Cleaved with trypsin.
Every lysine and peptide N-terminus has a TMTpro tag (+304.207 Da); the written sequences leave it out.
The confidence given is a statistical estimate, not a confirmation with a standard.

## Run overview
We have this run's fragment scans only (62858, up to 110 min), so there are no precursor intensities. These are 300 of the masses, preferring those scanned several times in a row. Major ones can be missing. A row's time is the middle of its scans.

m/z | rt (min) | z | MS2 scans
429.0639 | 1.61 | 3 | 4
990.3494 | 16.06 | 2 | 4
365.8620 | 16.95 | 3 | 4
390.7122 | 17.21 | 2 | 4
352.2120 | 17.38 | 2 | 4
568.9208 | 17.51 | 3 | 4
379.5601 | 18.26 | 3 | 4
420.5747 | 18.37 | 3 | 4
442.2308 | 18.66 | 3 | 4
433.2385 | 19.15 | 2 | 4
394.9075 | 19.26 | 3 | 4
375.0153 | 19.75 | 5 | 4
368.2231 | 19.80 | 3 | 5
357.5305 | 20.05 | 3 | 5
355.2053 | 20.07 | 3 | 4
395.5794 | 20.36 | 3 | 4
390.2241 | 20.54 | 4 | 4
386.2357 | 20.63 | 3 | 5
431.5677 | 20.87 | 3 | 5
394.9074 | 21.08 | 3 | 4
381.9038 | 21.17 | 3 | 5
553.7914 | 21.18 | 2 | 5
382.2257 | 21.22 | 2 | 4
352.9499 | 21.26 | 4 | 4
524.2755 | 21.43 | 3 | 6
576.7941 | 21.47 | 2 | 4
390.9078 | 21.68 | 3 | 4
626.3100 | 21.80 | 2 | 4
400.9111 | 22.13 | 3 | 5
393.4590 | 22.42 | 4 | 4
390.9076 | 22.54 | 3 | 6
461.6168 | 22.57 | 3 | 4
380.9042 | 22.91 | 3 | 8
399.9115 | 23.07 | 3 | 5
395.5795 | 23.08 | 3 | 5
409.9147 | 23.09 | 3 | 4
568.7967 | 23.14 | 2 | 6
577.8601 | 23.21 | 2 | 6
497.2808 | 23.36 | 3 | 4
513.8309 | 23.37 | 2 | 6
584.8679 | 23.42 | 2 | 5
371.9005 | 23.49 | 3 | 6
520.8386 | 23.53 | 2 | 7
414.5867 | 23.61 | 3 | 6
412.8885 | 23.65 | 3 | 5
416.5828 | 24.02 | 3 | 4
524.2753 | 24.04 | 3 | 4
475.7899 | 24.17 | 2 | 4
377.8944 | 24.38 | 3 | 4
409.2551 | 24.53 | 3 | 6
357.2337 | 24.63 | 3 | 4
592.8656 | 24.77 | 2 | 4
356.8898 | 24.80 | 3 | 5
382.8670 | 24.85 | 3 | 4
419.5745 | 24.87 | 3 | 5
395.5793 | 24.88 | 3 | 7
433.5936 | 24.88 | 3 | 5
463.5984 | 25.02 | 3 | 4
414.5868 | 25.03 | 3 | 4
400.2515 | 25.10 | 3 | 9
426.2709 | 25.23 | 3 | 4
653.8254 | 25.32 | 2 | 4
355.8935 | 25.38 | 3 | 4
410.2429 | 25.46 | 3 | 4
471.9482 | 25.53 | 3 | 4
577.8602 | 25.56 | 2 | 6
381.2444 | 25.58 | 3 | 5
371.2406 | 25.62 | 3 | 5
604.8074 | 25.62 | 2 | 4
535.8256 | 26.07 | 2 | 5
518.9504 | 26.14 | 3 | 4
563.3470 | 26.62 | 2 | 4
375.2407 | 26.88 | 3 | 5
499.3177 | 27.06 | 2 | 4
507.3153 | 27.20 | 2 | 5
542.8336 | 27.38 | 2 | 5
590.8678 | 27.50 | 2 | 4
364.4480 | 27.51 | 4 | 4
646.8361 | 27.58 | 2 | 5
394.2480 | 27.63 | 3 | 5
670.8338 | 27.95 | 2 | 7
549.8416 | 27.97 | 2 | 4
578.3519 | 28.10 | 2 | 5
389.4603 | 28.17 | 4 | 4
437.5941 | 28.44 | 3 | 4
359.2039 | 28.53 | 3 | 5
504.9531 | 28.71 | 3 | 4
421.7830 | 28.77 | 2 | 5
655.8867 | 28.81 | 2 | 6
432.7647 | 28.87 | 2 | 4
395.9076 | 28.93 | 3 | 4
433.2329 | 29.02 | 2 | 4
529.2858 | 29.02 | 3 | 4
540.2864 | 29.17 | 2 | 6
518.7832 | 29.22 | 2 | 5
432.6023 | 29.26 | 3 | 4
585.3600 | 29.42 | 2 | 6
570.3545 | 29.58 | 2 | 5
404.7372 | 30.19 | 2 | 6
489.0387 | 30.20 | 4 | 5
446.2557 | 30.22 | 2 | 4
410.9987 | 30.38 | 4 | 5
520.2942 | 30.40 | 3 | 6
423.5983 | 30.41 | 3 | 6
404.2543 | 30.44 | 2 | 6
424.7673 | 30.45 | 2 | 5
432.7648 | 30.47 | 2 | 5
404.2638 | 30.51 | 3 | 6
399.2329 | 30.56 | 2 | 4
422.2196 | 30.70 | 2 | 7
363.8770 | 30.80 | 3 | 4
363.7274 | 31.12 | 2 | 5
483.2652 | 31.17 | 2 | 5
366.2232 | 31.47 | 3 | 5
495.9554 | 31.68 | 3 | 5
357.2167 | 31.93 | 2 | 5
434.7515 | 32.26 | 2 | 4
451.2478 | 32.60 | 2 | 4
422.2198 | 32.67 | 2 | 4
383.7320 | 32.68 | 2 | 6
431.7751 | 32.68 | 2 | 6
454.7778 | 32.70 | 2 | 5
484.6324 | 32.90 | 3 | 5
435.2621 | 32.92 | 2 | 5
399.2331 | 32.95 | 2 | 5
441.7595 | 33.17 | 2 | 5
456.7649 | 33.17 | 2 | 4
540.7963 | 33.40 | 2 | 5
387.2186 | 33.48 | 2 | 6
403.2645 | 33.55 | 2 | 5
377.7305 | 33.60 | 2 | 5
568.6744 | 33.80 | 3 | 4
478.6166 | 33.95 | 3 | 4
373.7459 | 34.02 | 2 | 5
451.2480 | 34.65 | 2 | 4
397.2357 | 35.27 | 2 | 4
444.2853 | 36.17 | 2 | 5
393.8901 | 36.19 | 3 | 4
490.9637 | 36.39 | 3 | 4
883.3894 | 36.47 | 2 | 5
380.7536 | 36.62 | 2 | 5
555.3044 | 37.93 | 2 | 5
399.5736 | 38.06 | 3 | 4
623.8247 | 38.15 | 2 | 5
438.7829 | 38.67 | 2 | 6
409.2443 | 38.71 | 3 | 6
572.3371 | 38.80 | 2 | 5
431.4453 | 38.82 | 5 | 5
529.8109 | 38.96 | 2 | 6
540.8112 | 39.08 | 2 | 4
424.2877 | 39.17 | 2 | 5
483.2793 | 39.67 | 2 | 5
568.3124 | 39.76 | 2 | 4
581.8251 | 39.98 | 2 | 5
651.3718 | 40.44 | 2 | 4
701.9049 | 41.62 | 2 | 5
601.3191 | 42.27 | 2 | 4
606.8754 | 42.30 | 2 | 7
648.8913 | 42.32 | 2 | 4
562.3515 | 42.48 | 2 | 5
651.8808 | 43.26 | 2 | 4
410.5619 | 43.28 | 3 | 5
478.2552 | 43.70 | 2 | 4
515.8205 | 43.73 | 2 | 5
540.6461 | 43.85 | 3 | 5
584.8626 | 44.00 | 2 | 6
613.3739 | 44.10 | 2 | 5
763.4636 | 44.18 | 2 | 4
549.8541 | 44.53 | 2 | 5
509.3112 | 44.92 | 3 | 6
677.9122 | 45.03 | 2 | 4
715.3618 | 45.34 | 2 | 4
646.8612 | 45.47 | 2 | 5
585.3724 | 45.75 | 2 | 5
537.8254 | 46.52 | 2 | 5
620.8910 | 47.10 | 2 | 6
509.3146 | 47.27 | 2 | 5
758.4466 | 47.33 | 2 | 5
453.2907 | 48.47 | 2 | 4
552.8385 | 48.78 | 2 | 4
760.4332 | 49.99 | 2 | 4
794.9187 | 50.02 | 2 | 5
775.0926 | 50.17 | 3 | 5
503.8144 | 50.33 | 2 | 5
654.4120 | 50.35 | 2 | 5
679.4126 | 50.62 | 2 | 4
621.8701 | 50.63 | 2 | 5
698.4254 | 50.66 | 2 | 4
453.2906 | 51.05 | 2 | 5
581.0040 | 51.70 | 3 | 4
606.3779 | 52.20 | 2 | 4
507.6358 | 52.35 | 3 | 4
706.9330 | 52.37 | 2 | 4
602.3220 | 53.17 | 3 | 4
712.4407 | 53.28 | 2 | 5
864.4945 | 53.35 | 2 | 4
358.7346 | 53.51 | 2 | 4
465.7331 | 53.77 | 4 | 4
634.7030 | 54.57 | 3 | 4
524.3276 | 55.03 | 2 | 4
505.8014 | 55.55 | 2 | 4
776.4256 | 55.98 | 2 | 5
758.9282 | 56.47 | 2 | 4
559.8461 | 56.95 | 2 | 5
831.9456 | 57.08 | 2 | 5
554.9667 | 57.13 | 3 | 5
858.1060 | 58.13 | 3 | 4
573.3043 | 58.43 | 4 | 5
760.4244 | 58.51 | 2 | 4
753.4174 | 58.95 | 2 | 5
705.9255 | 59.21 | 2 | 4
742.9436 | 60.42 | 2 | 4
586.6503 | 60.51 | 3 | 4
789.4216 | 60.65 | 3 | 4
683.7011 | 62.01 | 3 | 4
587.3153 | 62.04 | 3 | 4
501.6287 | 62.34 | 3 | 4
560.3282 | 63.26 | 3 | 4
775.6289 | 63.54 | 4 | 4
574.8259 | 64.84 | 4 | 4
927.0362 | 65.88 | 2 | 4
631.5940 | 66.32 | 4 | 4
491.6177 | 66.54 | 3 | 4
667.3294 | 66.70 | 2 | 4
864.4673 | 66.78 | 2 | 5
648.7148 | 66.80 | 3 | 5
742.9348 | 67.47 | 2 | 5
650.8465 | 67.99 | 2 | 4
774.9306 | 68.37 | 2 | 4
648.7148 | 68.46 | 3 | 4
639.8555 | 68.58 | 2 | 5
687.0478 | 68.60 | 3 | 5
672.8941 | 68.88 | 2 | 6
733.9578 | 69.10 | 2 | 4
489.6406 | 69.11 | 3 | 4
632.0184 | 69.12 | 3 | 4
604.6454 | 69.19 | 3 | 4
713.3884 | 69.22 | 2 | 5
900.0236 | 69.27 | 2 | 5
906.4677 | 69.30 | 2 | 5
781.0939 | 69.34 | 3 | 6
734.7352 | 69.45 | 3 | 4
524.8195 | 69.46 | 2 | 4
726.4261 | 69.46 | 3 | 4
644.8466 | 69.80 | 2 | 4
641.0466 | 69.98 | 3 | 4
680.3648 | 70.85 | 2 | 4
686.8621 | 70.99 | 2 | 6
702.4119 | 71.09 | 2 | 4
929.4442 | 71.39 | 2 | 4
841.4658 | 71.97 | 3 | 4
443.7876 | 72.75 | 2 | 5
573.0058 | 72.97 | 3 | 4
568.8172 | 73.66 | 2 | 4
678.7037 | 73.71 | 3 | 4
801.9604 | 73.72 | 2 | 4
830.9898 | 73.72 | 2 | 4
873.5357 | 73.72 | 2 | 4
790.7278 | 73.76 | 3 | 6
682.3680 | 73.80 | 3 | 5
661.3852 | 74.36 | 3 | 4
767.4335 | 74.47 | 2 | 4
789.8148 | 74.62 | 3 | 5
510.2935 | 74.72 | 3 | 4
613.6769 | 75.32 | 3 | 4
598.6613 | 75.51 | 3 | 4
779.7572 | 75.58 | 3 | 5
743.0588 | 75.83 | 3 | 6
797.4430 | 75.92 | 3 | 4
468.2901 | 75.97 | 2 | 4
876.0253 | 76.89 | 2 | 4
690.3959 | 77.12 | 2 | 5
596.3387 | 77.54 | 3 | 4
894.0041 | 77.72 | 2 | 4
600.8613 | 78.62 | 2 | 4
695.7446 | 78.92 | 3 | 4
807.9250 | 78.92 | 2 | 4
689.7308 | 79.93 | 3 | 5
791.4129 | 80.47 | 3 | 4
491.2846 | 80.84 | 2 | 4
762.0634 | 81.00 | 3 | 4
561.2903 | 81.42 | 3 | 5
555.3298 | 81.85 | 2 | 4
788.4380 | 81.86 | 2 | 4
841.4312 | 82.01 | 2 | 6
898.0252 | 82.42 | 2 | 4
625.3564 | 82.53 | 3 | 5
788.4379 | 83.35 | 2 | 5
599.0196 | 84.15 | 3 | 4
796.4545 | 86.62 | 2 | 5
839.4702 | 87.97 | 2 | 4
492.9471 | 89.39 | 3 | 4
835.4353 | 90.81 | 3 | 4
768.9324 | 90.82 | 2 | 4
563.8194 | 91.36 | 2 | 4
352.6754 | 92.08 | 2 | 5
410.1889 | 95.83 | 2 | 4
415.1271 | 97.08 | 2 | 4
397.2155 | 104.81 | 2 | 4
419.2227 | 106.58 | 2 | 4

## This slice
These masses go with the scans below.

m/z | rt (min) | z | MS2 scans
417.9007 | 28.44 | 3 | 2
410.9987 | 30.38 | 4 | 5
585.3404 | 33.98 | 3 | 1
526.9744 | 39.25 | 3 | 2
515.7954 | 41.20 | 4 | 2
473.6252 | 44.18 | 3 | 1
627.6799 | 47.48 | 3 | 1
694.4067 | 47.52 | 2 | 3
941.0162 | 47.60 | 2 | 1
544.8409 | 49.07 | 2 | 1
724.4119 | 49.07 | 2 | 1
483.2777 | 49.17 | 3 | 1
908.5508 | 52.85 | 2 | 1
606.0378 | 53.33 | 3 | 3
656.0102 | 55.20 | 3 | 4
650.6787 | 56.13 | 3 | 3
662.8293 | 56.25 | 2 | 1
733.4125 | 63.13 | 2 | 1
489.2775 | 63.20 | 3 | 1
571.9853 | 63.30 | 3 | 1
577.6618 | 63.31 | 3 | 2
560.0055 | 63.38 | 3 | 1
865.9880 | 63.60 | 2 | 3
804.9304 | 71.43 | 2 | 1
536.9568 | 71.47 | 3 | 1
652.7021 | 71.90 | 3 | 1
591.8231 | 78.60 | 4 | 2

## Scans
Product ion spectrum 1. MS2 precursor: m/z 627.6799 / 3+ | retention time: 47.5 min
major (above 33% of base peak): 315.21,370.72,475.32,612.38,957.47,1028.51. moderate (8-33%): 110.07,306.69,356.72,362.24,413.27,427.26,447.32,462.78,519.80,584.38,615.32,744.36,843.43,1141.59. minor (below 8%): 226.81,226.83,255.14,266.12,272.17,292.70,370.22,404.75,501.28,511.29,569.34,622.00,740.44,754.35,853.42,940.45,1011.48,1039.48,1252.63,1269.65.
Peak labels:
- 272.17: y2
- 501.28: y4
- 615.32: y5
- 744.36: y6
- 843.43: y7
- 957.47: y8
- 1028.51: y9
- 1141.59: y10
- 1269.65: y11
- 362.24: b1
- 475.32: b2
- 612.38: b3
- 306.69: b3²⁺
- 740.44: b4
- 370.72: b4²⁺
- 427.26: b5²⁺
- 462.78: b6²⁺
- 519.80: b7²⁺
- 569.34: b8²⁺
- 255.14: y2-NH3
- 940.45: y8-NH3
- 1011.48: y9-NH3
- 1252.63: y11-NH3
- 511.29: b7-NH3²⁺
- 447.32: a2
- 584.38: a3
- 622.00: precursor-NH3³⁺
- 266.12: HQ internal
- 110.07: immonium H
Leading candidate: GIHQLANVENQTPR (99%)

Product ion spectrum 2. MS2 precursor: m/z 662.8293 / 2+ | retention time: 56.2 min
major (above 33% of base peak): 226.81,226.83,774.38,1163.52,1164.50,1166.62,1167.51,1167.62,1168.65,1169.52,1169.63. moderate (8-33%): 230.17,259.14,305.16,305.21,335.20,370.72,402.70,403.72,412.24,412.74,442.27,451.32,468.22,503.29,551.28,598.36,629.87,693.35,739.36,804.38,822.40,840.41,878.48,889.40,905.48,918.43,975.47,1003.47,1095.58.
Peak labels:
- 774.38: y6
- 889.40: y7
- 551.28: b2
- 739.36: b4
- 840.41: b5
- 1003.47: b6
- 305.16: y2-NH3
- 468.22: y3-NH3
- 822.40: b5-H2O
- 975.47: a6
- 305.21: tag ion
Leading candidate: MDSTTYFR (99%)

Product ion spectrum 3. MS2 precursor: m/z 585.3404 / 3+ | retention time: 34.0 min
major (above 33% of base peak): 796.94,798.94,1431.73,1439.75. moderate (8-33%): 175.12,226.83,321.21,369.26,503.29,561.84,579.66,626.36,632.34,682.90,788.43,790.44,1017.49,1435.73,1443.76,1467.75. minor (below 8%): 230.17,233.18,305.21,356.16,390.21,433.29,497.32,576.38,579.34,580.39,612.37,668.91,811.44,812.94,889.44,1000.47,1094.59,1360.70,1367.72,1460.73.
Peak labels:
- 175.12: y1
- 390.21: y3
- 503.29: y4
- 632.34: y5
- 889.44: y7
- 1017.49: y8
- 369.26: b1²⁺
- 433.29: b2²⁺
- 497.32: b3²⁺
- 561.84: b4²⁺
- 626.36: b5²⁺
- 682.90: b6²⁺
- 1000.47: y8-NH3
- 579.34: precursor-H2O³⁺
- 579.66: precursor-NH3³⁺
- 305.21: tag ion
Leading candidate: KQQEELSQR (99%)

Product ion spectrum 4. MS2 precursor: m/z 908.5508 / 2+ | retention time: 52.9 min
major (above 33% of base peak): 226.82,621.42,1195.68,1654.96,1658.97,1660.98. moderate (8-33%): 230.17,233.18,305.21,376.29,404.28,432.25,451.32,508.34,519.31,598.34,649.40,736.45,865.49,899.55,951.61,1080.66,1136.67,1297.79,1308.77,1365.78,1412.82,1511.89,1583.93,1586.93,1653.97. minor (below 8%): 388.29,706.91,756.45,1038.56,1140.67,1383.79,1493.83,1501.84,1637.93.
Peak labels:
- 451.32: y1
- 508.34: y2
- 621.42: y3
- 736.45: y4
- 865.49: y5
- 1297.79: y6
- 649.40: y6²⁺
- 1412.82: y7
- 706.91: y7²⁺
- 404.28: b1
- 519.31: b2
- 951.61: b3
- 1080.66: b4
- 1195.68: b5
- 598.34: b5²⁺
- 1308.77: b6
- 1365.78: b7
- 376.29: a1
- 899.55: precursor-H2O²⁺
- 305.21: tag ion
Leading candidate: VDKEDLGK (99%)

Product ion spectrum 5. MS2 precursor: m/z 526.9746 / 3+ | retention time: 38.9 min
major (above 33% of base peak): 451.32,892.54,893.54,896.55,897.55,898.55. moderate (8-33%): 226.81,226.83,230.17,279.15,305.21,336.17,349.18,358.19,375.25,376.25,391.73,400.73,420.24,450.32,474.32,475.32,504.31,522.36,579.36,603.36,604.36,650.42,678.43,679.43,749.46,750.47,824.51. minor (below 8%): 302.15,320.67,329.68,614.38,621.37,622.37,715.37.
Peak labels:
- 451.32: y1
- 522.36: y2
- 650.42: y4
- 420.24: b1
- 279.15: b2²⁺
- 329.68: b3²⁺
- 715.37: b4
- 358.19: b4²⁺
- 320.67: b3-H2O²⁺
- 349.18: b4-H2O²⁺
- 305.21: tag ion
Leading candidate: N[Deamidated]HTGITGAAK (99%)

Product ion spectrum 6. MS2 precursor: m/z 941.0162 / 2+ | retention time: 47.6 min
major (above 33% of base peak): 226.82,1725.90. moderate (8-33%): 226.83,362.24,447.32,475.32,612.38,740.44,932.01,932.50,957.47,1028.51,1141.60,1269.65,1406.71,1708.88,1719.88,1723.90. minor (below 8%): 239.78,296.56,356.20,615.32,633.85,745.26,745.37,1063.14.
The same neutral mass as scan 1, in a different charge state and at about the same time. The peaks in common include that scan's b2, b3, b4, y5, y8, y9, y10 and y11.
Peak labels:
- 615.32: y5
- 957.47: y8
- 1028.51: y9
- 1141.60: y10
- 1269.65: y11
- 1406.71: y12
- 362.24: b1
- 475.32: b2
- 612.38: b3
- 740.44: b4
- 633.85: b9²⁺
- 356.20: y3-NH3
- 447.32: a2
- 932.01: precursor-H2O²⁺
- 932.50: precursor-NH3²⁺
Leading candidate: GIHQLANVENQTPR (99%)

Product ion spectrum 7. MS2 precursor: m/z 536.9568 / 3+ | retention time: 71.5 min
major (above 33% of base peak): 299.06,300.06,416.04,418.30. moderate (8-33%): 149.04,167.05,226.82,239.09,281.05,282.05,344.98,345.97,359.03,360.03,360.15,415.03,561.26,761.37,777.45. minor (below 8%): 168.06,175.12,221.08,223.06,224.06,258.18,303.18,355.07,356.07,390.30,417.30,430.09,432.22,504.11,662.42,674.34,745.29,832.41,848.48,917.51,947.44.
Peak labels:
- 175.12: y1
- 303.18: y2
- 432.22: y3
- 561.26: y4
- 674.34: y5
- 761.37: y6
- 832.41: y7
- 947.44: y8
- 418.30: b1
- 662.42: b3
- 777.45: b4
- 848.48: b5
- 390.30: a1
- 360.15: PFD internal
Leading candidate: LPFDASIEEQR (99%)

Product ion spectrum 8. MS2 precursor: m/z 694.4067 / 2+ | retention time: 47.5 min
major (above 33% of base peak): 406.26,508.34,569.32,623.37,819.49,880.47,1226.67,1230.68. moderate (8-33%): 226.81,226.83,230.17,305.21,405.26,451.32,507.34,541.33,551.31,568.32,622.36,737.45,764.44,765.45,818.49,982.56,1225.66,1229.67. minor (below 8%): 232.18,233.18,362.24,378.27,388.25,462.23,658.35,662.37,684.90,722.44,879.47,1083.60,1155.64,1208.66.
Peak labels:
- 451.32: y1
- 508.34: y2
- 623.37: y3
- 722.44: y4
- 819.49: y5
- 982.56: y6
- 406.26: b1
- 569.32: b2
- 765.45: b4
- 880.47: b5
- 551.31: b2-H2O
- 378.27: a1
- 541.33: a2
- 737.45: a4
- 305.21: tag ion
Leading candidate: TYPVN[Deamidated]GK (99%)

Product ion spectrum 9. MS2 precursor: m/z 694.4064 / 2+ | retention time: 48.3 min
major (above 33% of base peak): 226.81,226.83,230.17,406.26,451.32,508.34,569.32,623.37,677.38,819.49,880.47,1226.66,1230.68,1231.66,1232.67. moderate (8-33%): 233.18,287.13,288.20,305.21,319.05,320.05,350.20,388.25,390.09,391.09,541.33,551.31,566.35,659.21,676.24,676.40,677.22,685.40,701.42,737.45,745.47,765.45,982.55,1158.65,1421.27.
Same precursor as scan 8. The peaks in common include that scan's b2, b4, b5, y1, y2, y3, y5 and y6.
Peak labels:
- 451.32: y1
- 508.34: y2
- 623.37: y3
- 819.49: y5
- 982.55: y6
- 406.26: b1
- 569.32: b2
- 765.45: b4
- 880.47: b5
- 551.31: b2-H2O
- 541.33: a2
- 737.45: a4
- 685.40: precursor-H2O²⁺
- 305.21: tag ion
Leading candidate: TYPVN[Deamidated]GK (99%)

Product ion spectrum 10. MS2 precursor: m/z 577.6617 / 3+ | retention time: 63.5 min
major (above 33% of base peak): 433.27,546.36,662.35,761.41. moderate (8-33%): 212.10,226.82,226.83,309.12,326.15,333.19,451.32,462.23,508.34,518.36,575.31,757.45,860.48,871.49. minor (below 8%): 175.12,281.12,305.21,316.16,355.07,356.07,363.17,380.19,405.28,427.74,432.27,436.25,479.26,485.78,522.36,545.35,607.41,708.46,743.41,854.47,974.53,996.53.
Peak labels:
- 175.12: y1
- 333.19: y3
- 462.23: y4
- 575.31: y5
- 662.35: y6
- 761.41: y7
- 860.48: y8
- 974.53: y9
- 433.27: b1
- 546.36: b2
- 757.45: b4
- 871.49: b5
- 316.16: y3-NH3
- 743.41: y7-H2O
- 854.47: b5-NH3
- 405.28: a1
- 518.36: a2
- 212.10: PN internal
- 326.15: PNN internal
- 305.21: tag ion
Leading candidate: QIPNNVVSLESAR (99%)

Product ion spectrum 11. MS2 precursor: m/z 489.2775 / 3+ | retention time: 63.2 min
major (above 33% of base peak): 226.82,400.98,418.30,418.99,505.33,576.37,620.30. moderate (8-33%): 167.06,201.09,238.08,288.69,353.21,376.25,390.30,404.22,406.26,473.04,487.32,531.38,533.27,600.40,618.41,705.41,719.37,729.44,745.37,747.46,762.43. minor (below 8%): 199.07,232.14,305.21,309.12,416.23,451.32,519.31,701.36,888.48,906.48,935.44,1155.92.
Peak labels:
- 404.22: y3
- 533.27: y4
- 620.30: y5
- 719.37: y6
- 935.44: y8
- 418.30: b1
- 531.38: b2
- 618.41: b3
- 747.46: b4
- 701.36: y6-H2O
- 600.40: b3-H2O
- 729.44: b4-H2O
- 390.30: a1
- 305.21: tag ion
Leading candidate: ILSEVSEQTR (99%)

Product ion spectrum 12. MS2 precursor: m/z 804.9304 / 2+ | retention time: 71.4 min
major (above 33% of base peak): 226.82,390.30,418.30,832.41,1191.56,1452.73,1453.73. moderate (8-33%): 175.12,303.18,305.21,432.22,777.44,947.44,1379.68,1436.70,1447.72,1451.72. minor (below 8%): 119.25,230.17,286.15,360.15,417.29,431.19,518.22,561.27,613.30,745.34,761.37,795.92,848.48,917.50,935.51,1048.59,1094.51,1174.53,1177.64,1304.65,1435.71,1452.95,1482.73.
The same neutral mass as scan 7, in a different charge state and at about the same time. Shared peaks include that scan's b5, y1, y2, y3, y4, y6, y7 and y8.
Peak labels:
- 175.12: y1
- 303.18: y2
- 432.22: y3
- 561.27: y4
- 761.37: y6
- 832.41: y7
- 947.44: y8
- 1094.51: y9
- 1191.56: y10
- 418.30: b1
- 777.44: b4
- 848.48: b5
- 935.51: b6
- 1048.59: b7
- 1177.64: b8
- 286.15: y2-NH3
- 1174.53: y10-NH3
- 917.50: b6-H2O
- 390.30: a1
- 795.92: precursor-H2O²⁺
- 360.15: PFD internal
- 431.19: PFDA internal
- 518.22: PFDAS internal
- 305.21: tag ion
Leading candidate: LPFDASIEEQR (99%)

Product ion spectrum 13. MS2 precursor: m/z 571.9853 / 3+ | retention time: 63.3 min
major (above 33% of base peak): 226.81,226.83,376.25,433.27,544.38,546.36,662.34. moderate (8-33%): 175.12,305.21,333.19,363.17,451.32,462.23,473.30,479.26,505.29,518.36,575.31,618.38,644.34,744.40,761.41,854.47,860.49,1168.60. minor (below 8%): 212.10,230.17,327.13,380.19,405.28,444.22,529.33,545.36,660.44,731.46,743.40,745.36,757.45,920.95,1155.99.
Against scan 10, the neutral mass is about 17.03 Da lighter. Recurring here: scan 10's b2, b4, y1, y3, y4, y5, y6 and y7. Shifted by that mass: that scan's b5 to 854.47.
Peak labels:
- 175.12: y1
- 333.19: y3
- 462.23: y4
- 575.31: y5
- 662.34: y6
- 761.41: y7
- 1168.60: y11
- 433.27: b1
- 546.36: b2
- 757.45: b4
- 854.47: b5
- 444.22: y4-H2O
- 644.34: y6-H2O
- 743.40: y7-H2O
- 529.33: b2-NH3
- 405.28: a1
- 518.36: a2
- 212.10: PN internal
- 305.21: tag ion
Leading candidate: QIPNN[Ammonia-loss]VVSLESAR (70%)

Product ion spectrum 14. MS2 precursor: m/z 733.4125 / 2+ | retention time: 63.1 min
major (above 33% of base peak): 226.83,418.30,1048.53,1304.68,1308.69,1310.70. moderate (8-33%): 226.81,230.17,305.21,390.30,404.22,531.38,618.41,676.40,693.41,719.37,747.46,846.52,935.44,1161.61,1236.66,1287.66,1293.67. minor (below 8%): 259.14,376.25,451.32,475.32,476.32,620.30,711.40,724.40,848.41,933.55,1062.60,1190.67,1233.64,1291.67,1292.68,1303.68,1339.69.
The same neutral mass as scan 11, at another charge and at about the same time. Recurring here: that scan's b1, b2, b3, b4, y3, y5, y6 and y8.
Peak labels:
- 404.22: y3
- 620.30: y5
- 719.37: y6
- 848.41: y7
- 935.44: y8
- 1048.53: y9
- 418.30: b1
- 531.38: b2
- 618.41: b3
- 747.46: b4
- 846.52: b5
- 933.55: b6
- 1062.60: b7
- 1190.67: b8
- 259.14: y2-NH3
- 390.30: a1
- 724.40: precursor-H2O²⁺
- 305.21: tag ion
Leading candidate: ILSEVSEQTR (99%)

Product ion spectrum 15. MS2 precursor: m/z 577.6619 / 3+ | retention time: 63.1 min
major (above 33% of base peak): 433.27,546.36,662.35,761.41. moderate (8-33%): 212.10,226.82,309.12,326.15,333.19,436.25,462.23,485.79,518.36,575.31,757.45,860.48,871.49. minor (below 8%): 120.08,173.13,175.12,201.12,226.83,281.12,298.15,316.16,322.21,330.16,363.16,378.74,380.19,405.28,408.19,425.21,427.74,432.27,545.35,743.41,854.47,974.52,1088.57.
Same precursor as scan 10 and at about the same time. Shared peaks include scan 10's y1, y3, y4, y5, y6, y7, y8 and y9.
Peak labels:
- 175.12: y1
- 333.19: y3
- 462.23: y4
- 575.31: y5
- 662.35: y6
- 761.41: y7
- 860.48: y8
- 974.52: y9
- 1088.57: y10
- 433.27: b1
- 546.36: b2
- 757.45: b4
- 871.49: b5
- 316.16: y3-NH3
- 743.41: y7-H2O
- 854.47: b5-NH3
- 405.28: a1
- 518.36: a2
- 173.13: SL-CO internal
- 201.12: SL internal
- 212.10: PN internal
- 326.15: PNN internal
- 330.16: SLE internal
- 425.21: PNNV internal
Leading candidate: QIPNNVVSLESAR (99%)

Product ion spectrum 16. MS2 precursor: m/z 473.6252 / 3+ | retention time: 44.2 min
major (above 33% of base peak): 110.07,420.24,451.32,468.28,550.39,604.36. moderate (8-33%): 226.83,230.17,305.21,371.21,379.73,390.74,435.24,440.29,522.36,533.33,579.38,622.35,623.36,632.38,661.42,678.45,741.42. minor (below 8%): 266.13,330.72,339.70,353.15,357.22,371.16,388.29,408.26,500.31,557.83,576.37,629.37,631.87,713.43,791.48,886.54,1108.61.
Peak labels:
- 451.32: y1
- 550.39: y2
- 678.45: y3
- 408.26: y4²⁺
- 886.54: y5
- 500.31: y6²⁺
- 420.24: b1
- 533.33: b2
- 604.36: b3
- 741.42: b4
- 371.21: b4²⁺
- 435.24: b5²⁺
- 661.42: y3-NH3
- 576.37: a3
- 713.43: a4
- 266.13: HQ internal
- 110.07: immonium H
- 305.21: tag ion
Leading candidate: N[Deamidated]IAHQVK (99%)

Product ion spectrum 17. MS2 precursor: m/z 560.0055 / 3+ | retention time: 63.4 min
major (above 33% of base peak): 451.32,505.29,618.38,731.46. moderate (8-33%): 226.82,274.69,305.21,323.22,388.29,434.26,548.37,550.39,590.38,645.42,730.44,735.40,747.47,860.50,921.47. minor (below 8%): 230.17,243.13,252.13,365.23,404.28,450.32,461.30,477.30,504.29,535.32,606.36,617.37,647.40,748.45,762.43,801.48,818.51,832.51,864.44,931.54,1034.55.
Peak labels:
- 451.32: y1
- 550.39: y2
- 747.47: y4
- 818.51: y5
- 434.26: b1
- 505.29: b2
- 618.38: b3
- 731.46: b4
- 860.50: b5
- 931.54: b6
- 730.44: y4-NH3
- 365.23: y4-H2O²⁺
- 801.48: y5-NH3
- 477.30: a2
- 590.38: a3
- 832.51: a5
- 243.13: LE internal
- 305.21: tag ion
Leading candidate: EAILEAQS[Dehydrated]VK (90%)

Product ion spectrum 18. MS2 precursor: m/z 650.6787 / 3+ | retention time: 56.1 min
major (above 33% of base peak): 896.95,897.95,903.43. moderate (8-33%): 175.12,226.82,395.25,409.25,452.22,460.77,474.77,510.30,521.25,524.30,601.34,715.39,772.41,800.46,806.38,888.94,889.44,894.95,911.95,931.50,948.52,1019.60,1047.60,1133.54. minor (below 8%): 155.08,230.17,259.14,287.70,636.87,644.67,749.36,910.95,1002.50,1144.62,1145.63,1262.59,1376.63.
Peak labels:
- 175.12: y1
- 521.25: y5
- 749.36: y7
- 806.38: y8
- 903.43: y9
- 452.22: y9²⁺
- 1002.50: y10
- 1133.54: y11
- 1262.59: y12
- 1376.63: y13
- 287.70: b2²⁺
- 409.25: b4²⁺
- 948.52: b5
- 474.77: b5²⁺
- 1047.60: b6
- 524.30: b6²⁺
- 601.34: b8²⁺
- 715.39: b10²⁺
- 772.41: b12²⁺
- 259.14: y2-NH3
- 800.46: b4-NH3
- 931.50: b5-NH3
- 1019.60: a6
- 644.67: precursor-H2O³⁺
- 155.08: PG internal
Leading candidate: IRNEMVPGVEGGMTR (99%)

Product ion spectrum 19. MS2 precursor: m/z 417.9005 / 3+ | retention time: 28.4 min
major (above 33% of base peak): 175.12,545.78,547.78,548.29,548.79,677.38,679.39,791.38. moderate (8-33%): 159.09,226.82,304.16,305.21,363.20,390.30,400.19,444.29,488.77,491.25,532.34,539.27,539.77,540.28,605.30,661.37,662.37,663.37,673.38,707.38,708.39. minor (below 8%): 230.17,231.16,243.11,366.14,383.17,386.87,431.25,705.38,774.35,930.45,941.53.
Peak labels:
- 175.12: y1
- 363.20: y3
- 491.25: y4
- 605.30: y5
- 791.38: y6
- 231.16: b1²⁺
- 488.77: b5²⁺
- 774.35: y6-NH3
- 159.09: immonium W
- 305.21: tag ion
Leading candidate: RWNQSTR (99%)

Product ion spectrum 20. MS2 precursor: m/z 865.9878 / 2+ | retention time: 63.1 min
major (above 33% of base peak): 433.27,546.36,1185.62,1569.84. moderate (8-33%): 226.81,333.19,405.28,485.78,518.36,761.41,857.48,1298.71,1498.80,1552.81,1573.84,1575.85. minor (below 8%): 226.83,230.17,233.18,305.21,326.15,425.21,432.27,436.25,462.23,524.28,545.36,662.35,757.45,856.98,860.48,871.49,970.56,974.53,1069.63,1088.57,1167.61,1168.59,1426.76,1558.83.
The same neutral mass as scan 10, at another charge and at about the same time. Recurring here: scan 10's b4, b5, y3, y4, y6, y7, y8 and y9.
Peak labels:
- 333.19: y3
- 462.23: y4
- 662.35: y6
- 761.41: y7
- 860.48: y8
- 974.53: y9
- 1088.57: y10
- 1185.62: y11
- 1298.71: y12
- 433.27: b1
- 546.36: b2
- 757.45: b4
- 871.49: b5
- 970.56: b6
- 1069.63: b7
- 1167.61: y11-H2O
- 1168.59: y11-NH3
- 405.28: a1
- 518.36: a2
- 856.98: precursor-H2O²⁺
- 857.48: precursor-NH3²⁺
- 326.15: PNN internal
- 425.21: PNNV internal
- 524.28: PNNVV internal
- 305.21: tag ion
Leading candidate: QIPNNVVSLESAR (99%)

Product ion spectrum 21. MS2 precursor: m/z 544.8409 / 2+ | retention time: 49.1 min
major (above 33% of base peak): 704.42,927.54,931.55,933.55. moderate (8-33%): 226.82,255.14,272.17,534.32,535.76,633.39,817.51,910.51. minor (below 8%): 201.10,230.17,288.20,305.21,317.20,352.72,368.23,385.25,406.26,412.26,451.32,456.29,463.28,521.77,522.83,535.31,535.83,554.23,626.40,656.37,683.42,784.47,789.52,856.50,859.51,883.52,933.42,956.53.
Peak labels:
- 272.17: y2
- 385.25: y3
- 456.29: y4
- 626.40: y6
- 683.42: y7
- 406.26: b1
- 463.28: b2
- 534.32: b3
- 633.39: b4
- 704.42: b5
- 817.51: b6
- 255.14: y2-NH3
- 368.23: y3-NH3
- 789.52: a6
- 535.83: precursor-H2O²⁺
- 305.21: tag ion
Leading candidate: TGAVALPR (99%)

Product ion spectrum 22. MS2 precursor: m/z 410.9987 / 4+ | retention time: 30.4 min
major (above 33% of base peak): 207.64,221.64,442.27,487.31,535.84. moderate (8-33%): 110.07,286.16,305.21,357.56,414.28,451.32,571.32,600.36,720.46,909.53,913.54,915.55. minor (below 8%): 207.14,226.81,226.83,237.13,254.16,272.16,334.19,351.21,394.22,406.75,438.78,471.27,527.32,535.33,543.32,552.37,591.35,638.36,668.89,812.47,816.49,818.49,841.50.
Peak labels:
- 451.32: y1
- 552.37: y2
- 720.46: y4
- 438.78: y5²⁺
- 487.31: y6²⁺
- 535.84: y7²⁺
- 357.56: y7³⁺
- 600.36: y8²⁺
- 442.27: b1
- 221.64: b1²⁺
- 571.32: b2
- 286.16: b2²⁺
- 527.32: y7-NH3²⁺
- 591.35: y8-H2O²⁺
- 414.28: a1
- 543.32: a2
- 406.75: precursor-NH3⁴⁺
- 254.16: PR internal
- 351.21: PPR internal
- 110.07: immonium H
- 305.21: tag ion
Leading candidate: HEPPRPATK (99%)

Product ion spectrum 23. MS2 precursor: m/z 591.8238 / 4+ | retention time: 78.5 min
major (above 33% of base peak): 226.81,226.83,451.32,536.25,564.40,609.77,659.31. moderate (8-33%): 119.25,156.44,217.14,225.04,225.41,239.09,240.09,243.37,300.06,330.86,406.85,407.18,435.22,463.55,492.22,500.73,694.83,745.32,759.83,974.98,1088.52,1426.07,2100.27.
Peak labels:
- 451.32: y1
- 564.40: y2
- 500.73: b6²⁺
- 536.25: b7²⁺
- 609.77: b8²⁺
- 659.31: b9²⁺
- 694.83: b10²⁺
- 492.22: b6-NH3²⁺
Leading candidate: DHENEAAM[Oxidation]VALAEVLK (90%)

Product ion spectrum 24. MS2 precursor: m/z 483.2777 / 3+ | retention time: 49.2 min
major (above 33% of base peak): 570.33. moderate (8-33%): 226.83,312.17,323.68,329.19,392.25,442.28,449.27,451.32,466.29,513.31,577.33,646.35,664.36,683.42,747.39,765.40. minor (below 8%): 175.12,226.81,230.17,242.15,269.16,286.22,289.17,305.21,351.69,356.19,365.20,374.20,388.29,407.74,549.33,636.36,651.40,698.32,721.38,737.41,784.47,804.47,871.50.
Peak labels:
- 175.12: y1
- 329.19: y3
- 442.28: y4
- 513.31: y5
- 570.33: y6
- 683.42: y7
- 784.47: y8
- 871.50: y9
- 392.25: b1
- 449.27: b2
- 577.33: b3
- 664.36: b4
- 765.40: b5
- 312.17: y3-NH3
- 646.35: b4-H2O
- 747.39: b5-H2O
- 549.33: a3
- 636.36: a4
- 737.41: a5
- 242.15: LGA internal
- 305.21: tag ion
Leading candidate: SGQSTLGALPGR (99%)

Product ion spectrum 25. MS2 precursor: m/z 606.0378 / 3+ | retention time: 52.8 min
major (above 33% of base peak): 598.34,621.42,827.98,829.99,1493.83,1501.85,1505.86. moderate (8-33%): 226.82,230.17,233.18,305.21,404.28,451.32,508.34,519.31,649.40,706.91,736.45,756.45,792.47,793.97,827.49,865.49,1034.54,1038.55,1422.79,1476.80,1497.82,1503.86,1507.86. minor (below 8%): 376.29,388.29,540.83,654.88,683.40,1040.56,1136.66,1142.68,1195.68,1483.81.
The same neutral mass as scan 4, in a different charge state and at about the same time. The peaks in common include scan 4's b5²⁺, y1, y2, y3, y4, y5, y6²⁺ and y7²⁺.
Peak labels:
- 451.32: y1
- 508.34: y2
- 621.42: y3
- 736.45: y4
- 865.49: y5
- 649.40: y6²⁺
- 706.91: y7²⁺
- 404.28: b1
- 519.31: b2
- 540.83: b4²⁺
- 1195.68: b5
- 598.34: b5²⁺
- 654.88: b6²⁺
- 683.40: b7²⁺
- 376.29: a1
- 305.21: tag ion
Leading candidate: VDKEDLGK (99%)

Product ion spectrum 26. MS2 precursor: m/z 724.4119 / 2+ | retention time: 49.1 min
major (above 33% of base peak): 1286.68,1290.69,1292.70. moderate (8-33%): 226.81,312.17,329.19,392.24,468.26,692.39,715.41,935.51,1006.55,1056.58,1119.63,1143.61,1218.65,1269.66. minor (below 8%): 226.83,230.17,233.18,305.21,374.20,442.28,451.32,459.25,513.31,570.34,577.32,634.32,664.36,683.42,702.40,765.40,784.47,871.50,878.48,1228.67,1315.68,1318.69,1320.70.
The same neutral mass as scan 24, at another charge and at about the same time. Recurring here: scan 24's b5, y3, y4, y5, y6, y7, y8 and y9.
Peak labels:
- 329.19: y3
- 442.28: y4
- 513.31: y5
- 570.34: y6
- 683.42: y7
- 784.47: y8
- 871.50: y9
- 1056.58: y11
- 392.24: b1
- 577.32: b3
- 664.36: b4
- 765.40: b5
- 878.48: b6
- 935.51: b7
- 1006.55: b8
- 1119.63: b9
- 312.17: y3-NH3
- 715.41: precursor-H2O²⁺
- 305.21: tag ion
Leading candidate: SGQSTLGALPGR (99%)

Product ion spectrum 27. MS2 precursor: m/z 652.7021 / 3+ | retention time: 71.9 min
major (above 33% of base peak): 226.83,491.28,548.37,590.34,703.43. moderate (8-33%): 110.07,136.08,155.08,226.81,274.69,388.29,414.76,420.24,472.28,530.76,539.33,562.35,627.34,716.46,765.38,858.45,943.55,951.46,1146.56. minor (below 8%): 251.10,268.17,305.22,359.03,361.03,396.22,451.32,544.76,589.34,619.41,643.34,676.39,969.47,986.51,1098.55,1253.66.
Peak labels:
- 858.45: y4
- 986.51: y5
- 1253.66: y8
- 627.34: y8²⁺
- 420.24: b1
- 491.28: b2
- 590.34: b3
- 703.43: b4
- 969.47: y5-NH3
- 562.35: a3
- 155.08: PG internal
- 268.17: IPG internal
- 396.22: PGLQ internal
- 676.39: QKD internal
- 943.55: PGLQKD internal
- 136.08: immonium Y
- 305.22: tag ion
Leading candidate: DAVIPGLQKDYE (50%) or DAVIPGIQKDYE (50%)
The I/L forms fit the peaks equally well.

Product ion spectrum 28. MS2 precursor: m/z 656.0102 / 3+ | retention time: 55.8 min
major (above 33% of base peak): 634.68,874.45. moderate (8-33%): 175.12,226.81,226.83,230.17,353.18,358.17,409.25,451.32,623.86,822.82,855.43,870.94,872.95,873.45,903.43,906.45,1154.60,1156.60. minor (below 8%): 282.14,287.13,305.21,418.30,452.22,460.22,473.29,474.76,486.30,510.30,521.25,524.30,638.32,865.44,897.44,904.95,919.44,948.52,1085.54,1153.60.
Relative to scan 18, this peptide measures about 15.99 Da heavier. Recurring here: scan 18's b4²⁺, b5, b5²⁺, b6²⁺ and y1. Moved by the same mass, divided by the ion's charge: that scan's y9 to 919.44, y9²⁺ to 460.22.
Peak labels:
- 175.12: y1
- 919.44: y9
- 460.22: y9²⁺
- 418.30: b1
- 409.25: b4²⁺
- 948.52: b5
- 474.76: b5²⁺
- 524.30: b6²⁺
- 855.43: y9-CH4SO
- 1085.54: y11-CH4SO
- 634.68: precursor-CH4SO³⁺
- 305.21: tag ion
Leading candidate: IRNEMVPGVEGGM[Oxidation]TR (70%) or IRNEM[Oxidation]VPGVEGGMTR (10%)
The site of the modification is ambiguous.

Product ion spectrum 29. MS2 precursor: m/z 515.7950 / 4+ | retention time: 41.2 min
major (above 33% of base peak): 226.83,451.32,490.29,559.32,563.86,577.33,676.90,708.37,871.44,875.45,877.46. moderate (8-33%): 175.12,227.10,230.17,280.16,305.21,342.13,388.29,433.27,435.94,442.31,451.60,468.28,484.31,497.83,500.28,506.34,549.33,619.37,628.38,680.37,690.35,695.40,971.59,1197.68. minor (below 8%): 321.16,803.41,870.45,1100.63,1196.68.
Peak labels:
- 451.32: y1
- 442.31: y2²⁺
- 506.34: y3²⁺
- 563.86: y4²⁺
- 628.38: y5²⁺
- 676.90: y6²⁺
- 451.60: y6³⁺
- 433.27: b1
- 490.29: b2
- 577.33: b3
- 708.37: b4
- 497.83: y3-NH3²⁺
- 619.37: y5-H2O²⁺
- 559.32: b3-H2O
- 690.35: b4-H2O
- 549.33: a3
- 680.37: a4
- 227.10: PE internal
- 342.13: PED internal
- 305.21: tag ion
Leading candidate: QGSMPEDQKK (99%)

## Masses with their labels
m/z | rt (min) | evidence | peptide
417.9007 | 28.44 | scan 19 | RWNQSTR
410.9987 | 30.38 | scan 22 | HEPPRPATK
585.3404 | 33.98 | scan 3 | KQQEELSQR
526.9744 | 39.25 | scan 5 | N[Deamidated]HTGITGAAK
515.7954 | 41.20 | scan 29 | QGSMPEDQKK
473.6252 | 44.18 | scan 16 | N[Deamidated]IAHQVK
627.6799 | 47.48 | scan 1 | GIHQLANVENQTPR
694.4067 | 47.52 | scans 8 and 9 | TYPVN[Deamidated]GK
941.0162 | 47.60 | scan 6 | GIHQLANVENQTPR
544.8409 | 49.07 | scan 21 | TGAVALPR
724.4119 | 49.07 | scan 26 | SGQSTLGALPGR
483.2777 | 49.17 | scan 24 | SGQSTLGALPGR
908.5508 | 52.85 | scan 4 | VDKEDLGK
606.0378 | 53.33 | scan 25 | VDKEDLGK
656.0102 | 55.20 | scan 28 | IRNEMVPGVEGGM[Oxidation]TR (site uncertain)
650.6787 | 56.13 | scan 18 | IRNEMVPGVEGGMTR
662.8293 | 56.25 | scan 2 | MDSTTYFR
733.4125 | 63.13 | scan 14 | ILSEVSEQTR
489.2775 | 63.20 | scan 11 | ILSEVSEQTR
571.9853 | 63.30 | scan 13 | QIPNN[Ammonia-loss]VVSLESAR (uncertain)
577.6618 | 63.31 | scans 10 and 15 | QIPNNVVSLESAR
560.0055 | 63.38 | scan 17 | EAILEAQS[Dehydrated]VK
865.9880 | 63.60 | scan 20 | QIPNNVVSLESAR
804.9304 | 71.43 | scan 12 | LPFDASIEEQR
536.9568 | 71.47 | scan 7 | LPFDASIEEQR
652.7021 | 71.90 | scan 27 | DAVIPGLQKDYE (I or L uncertain)
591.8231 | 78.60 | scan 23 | DHENEAAM[Oxidation]VALAEVLK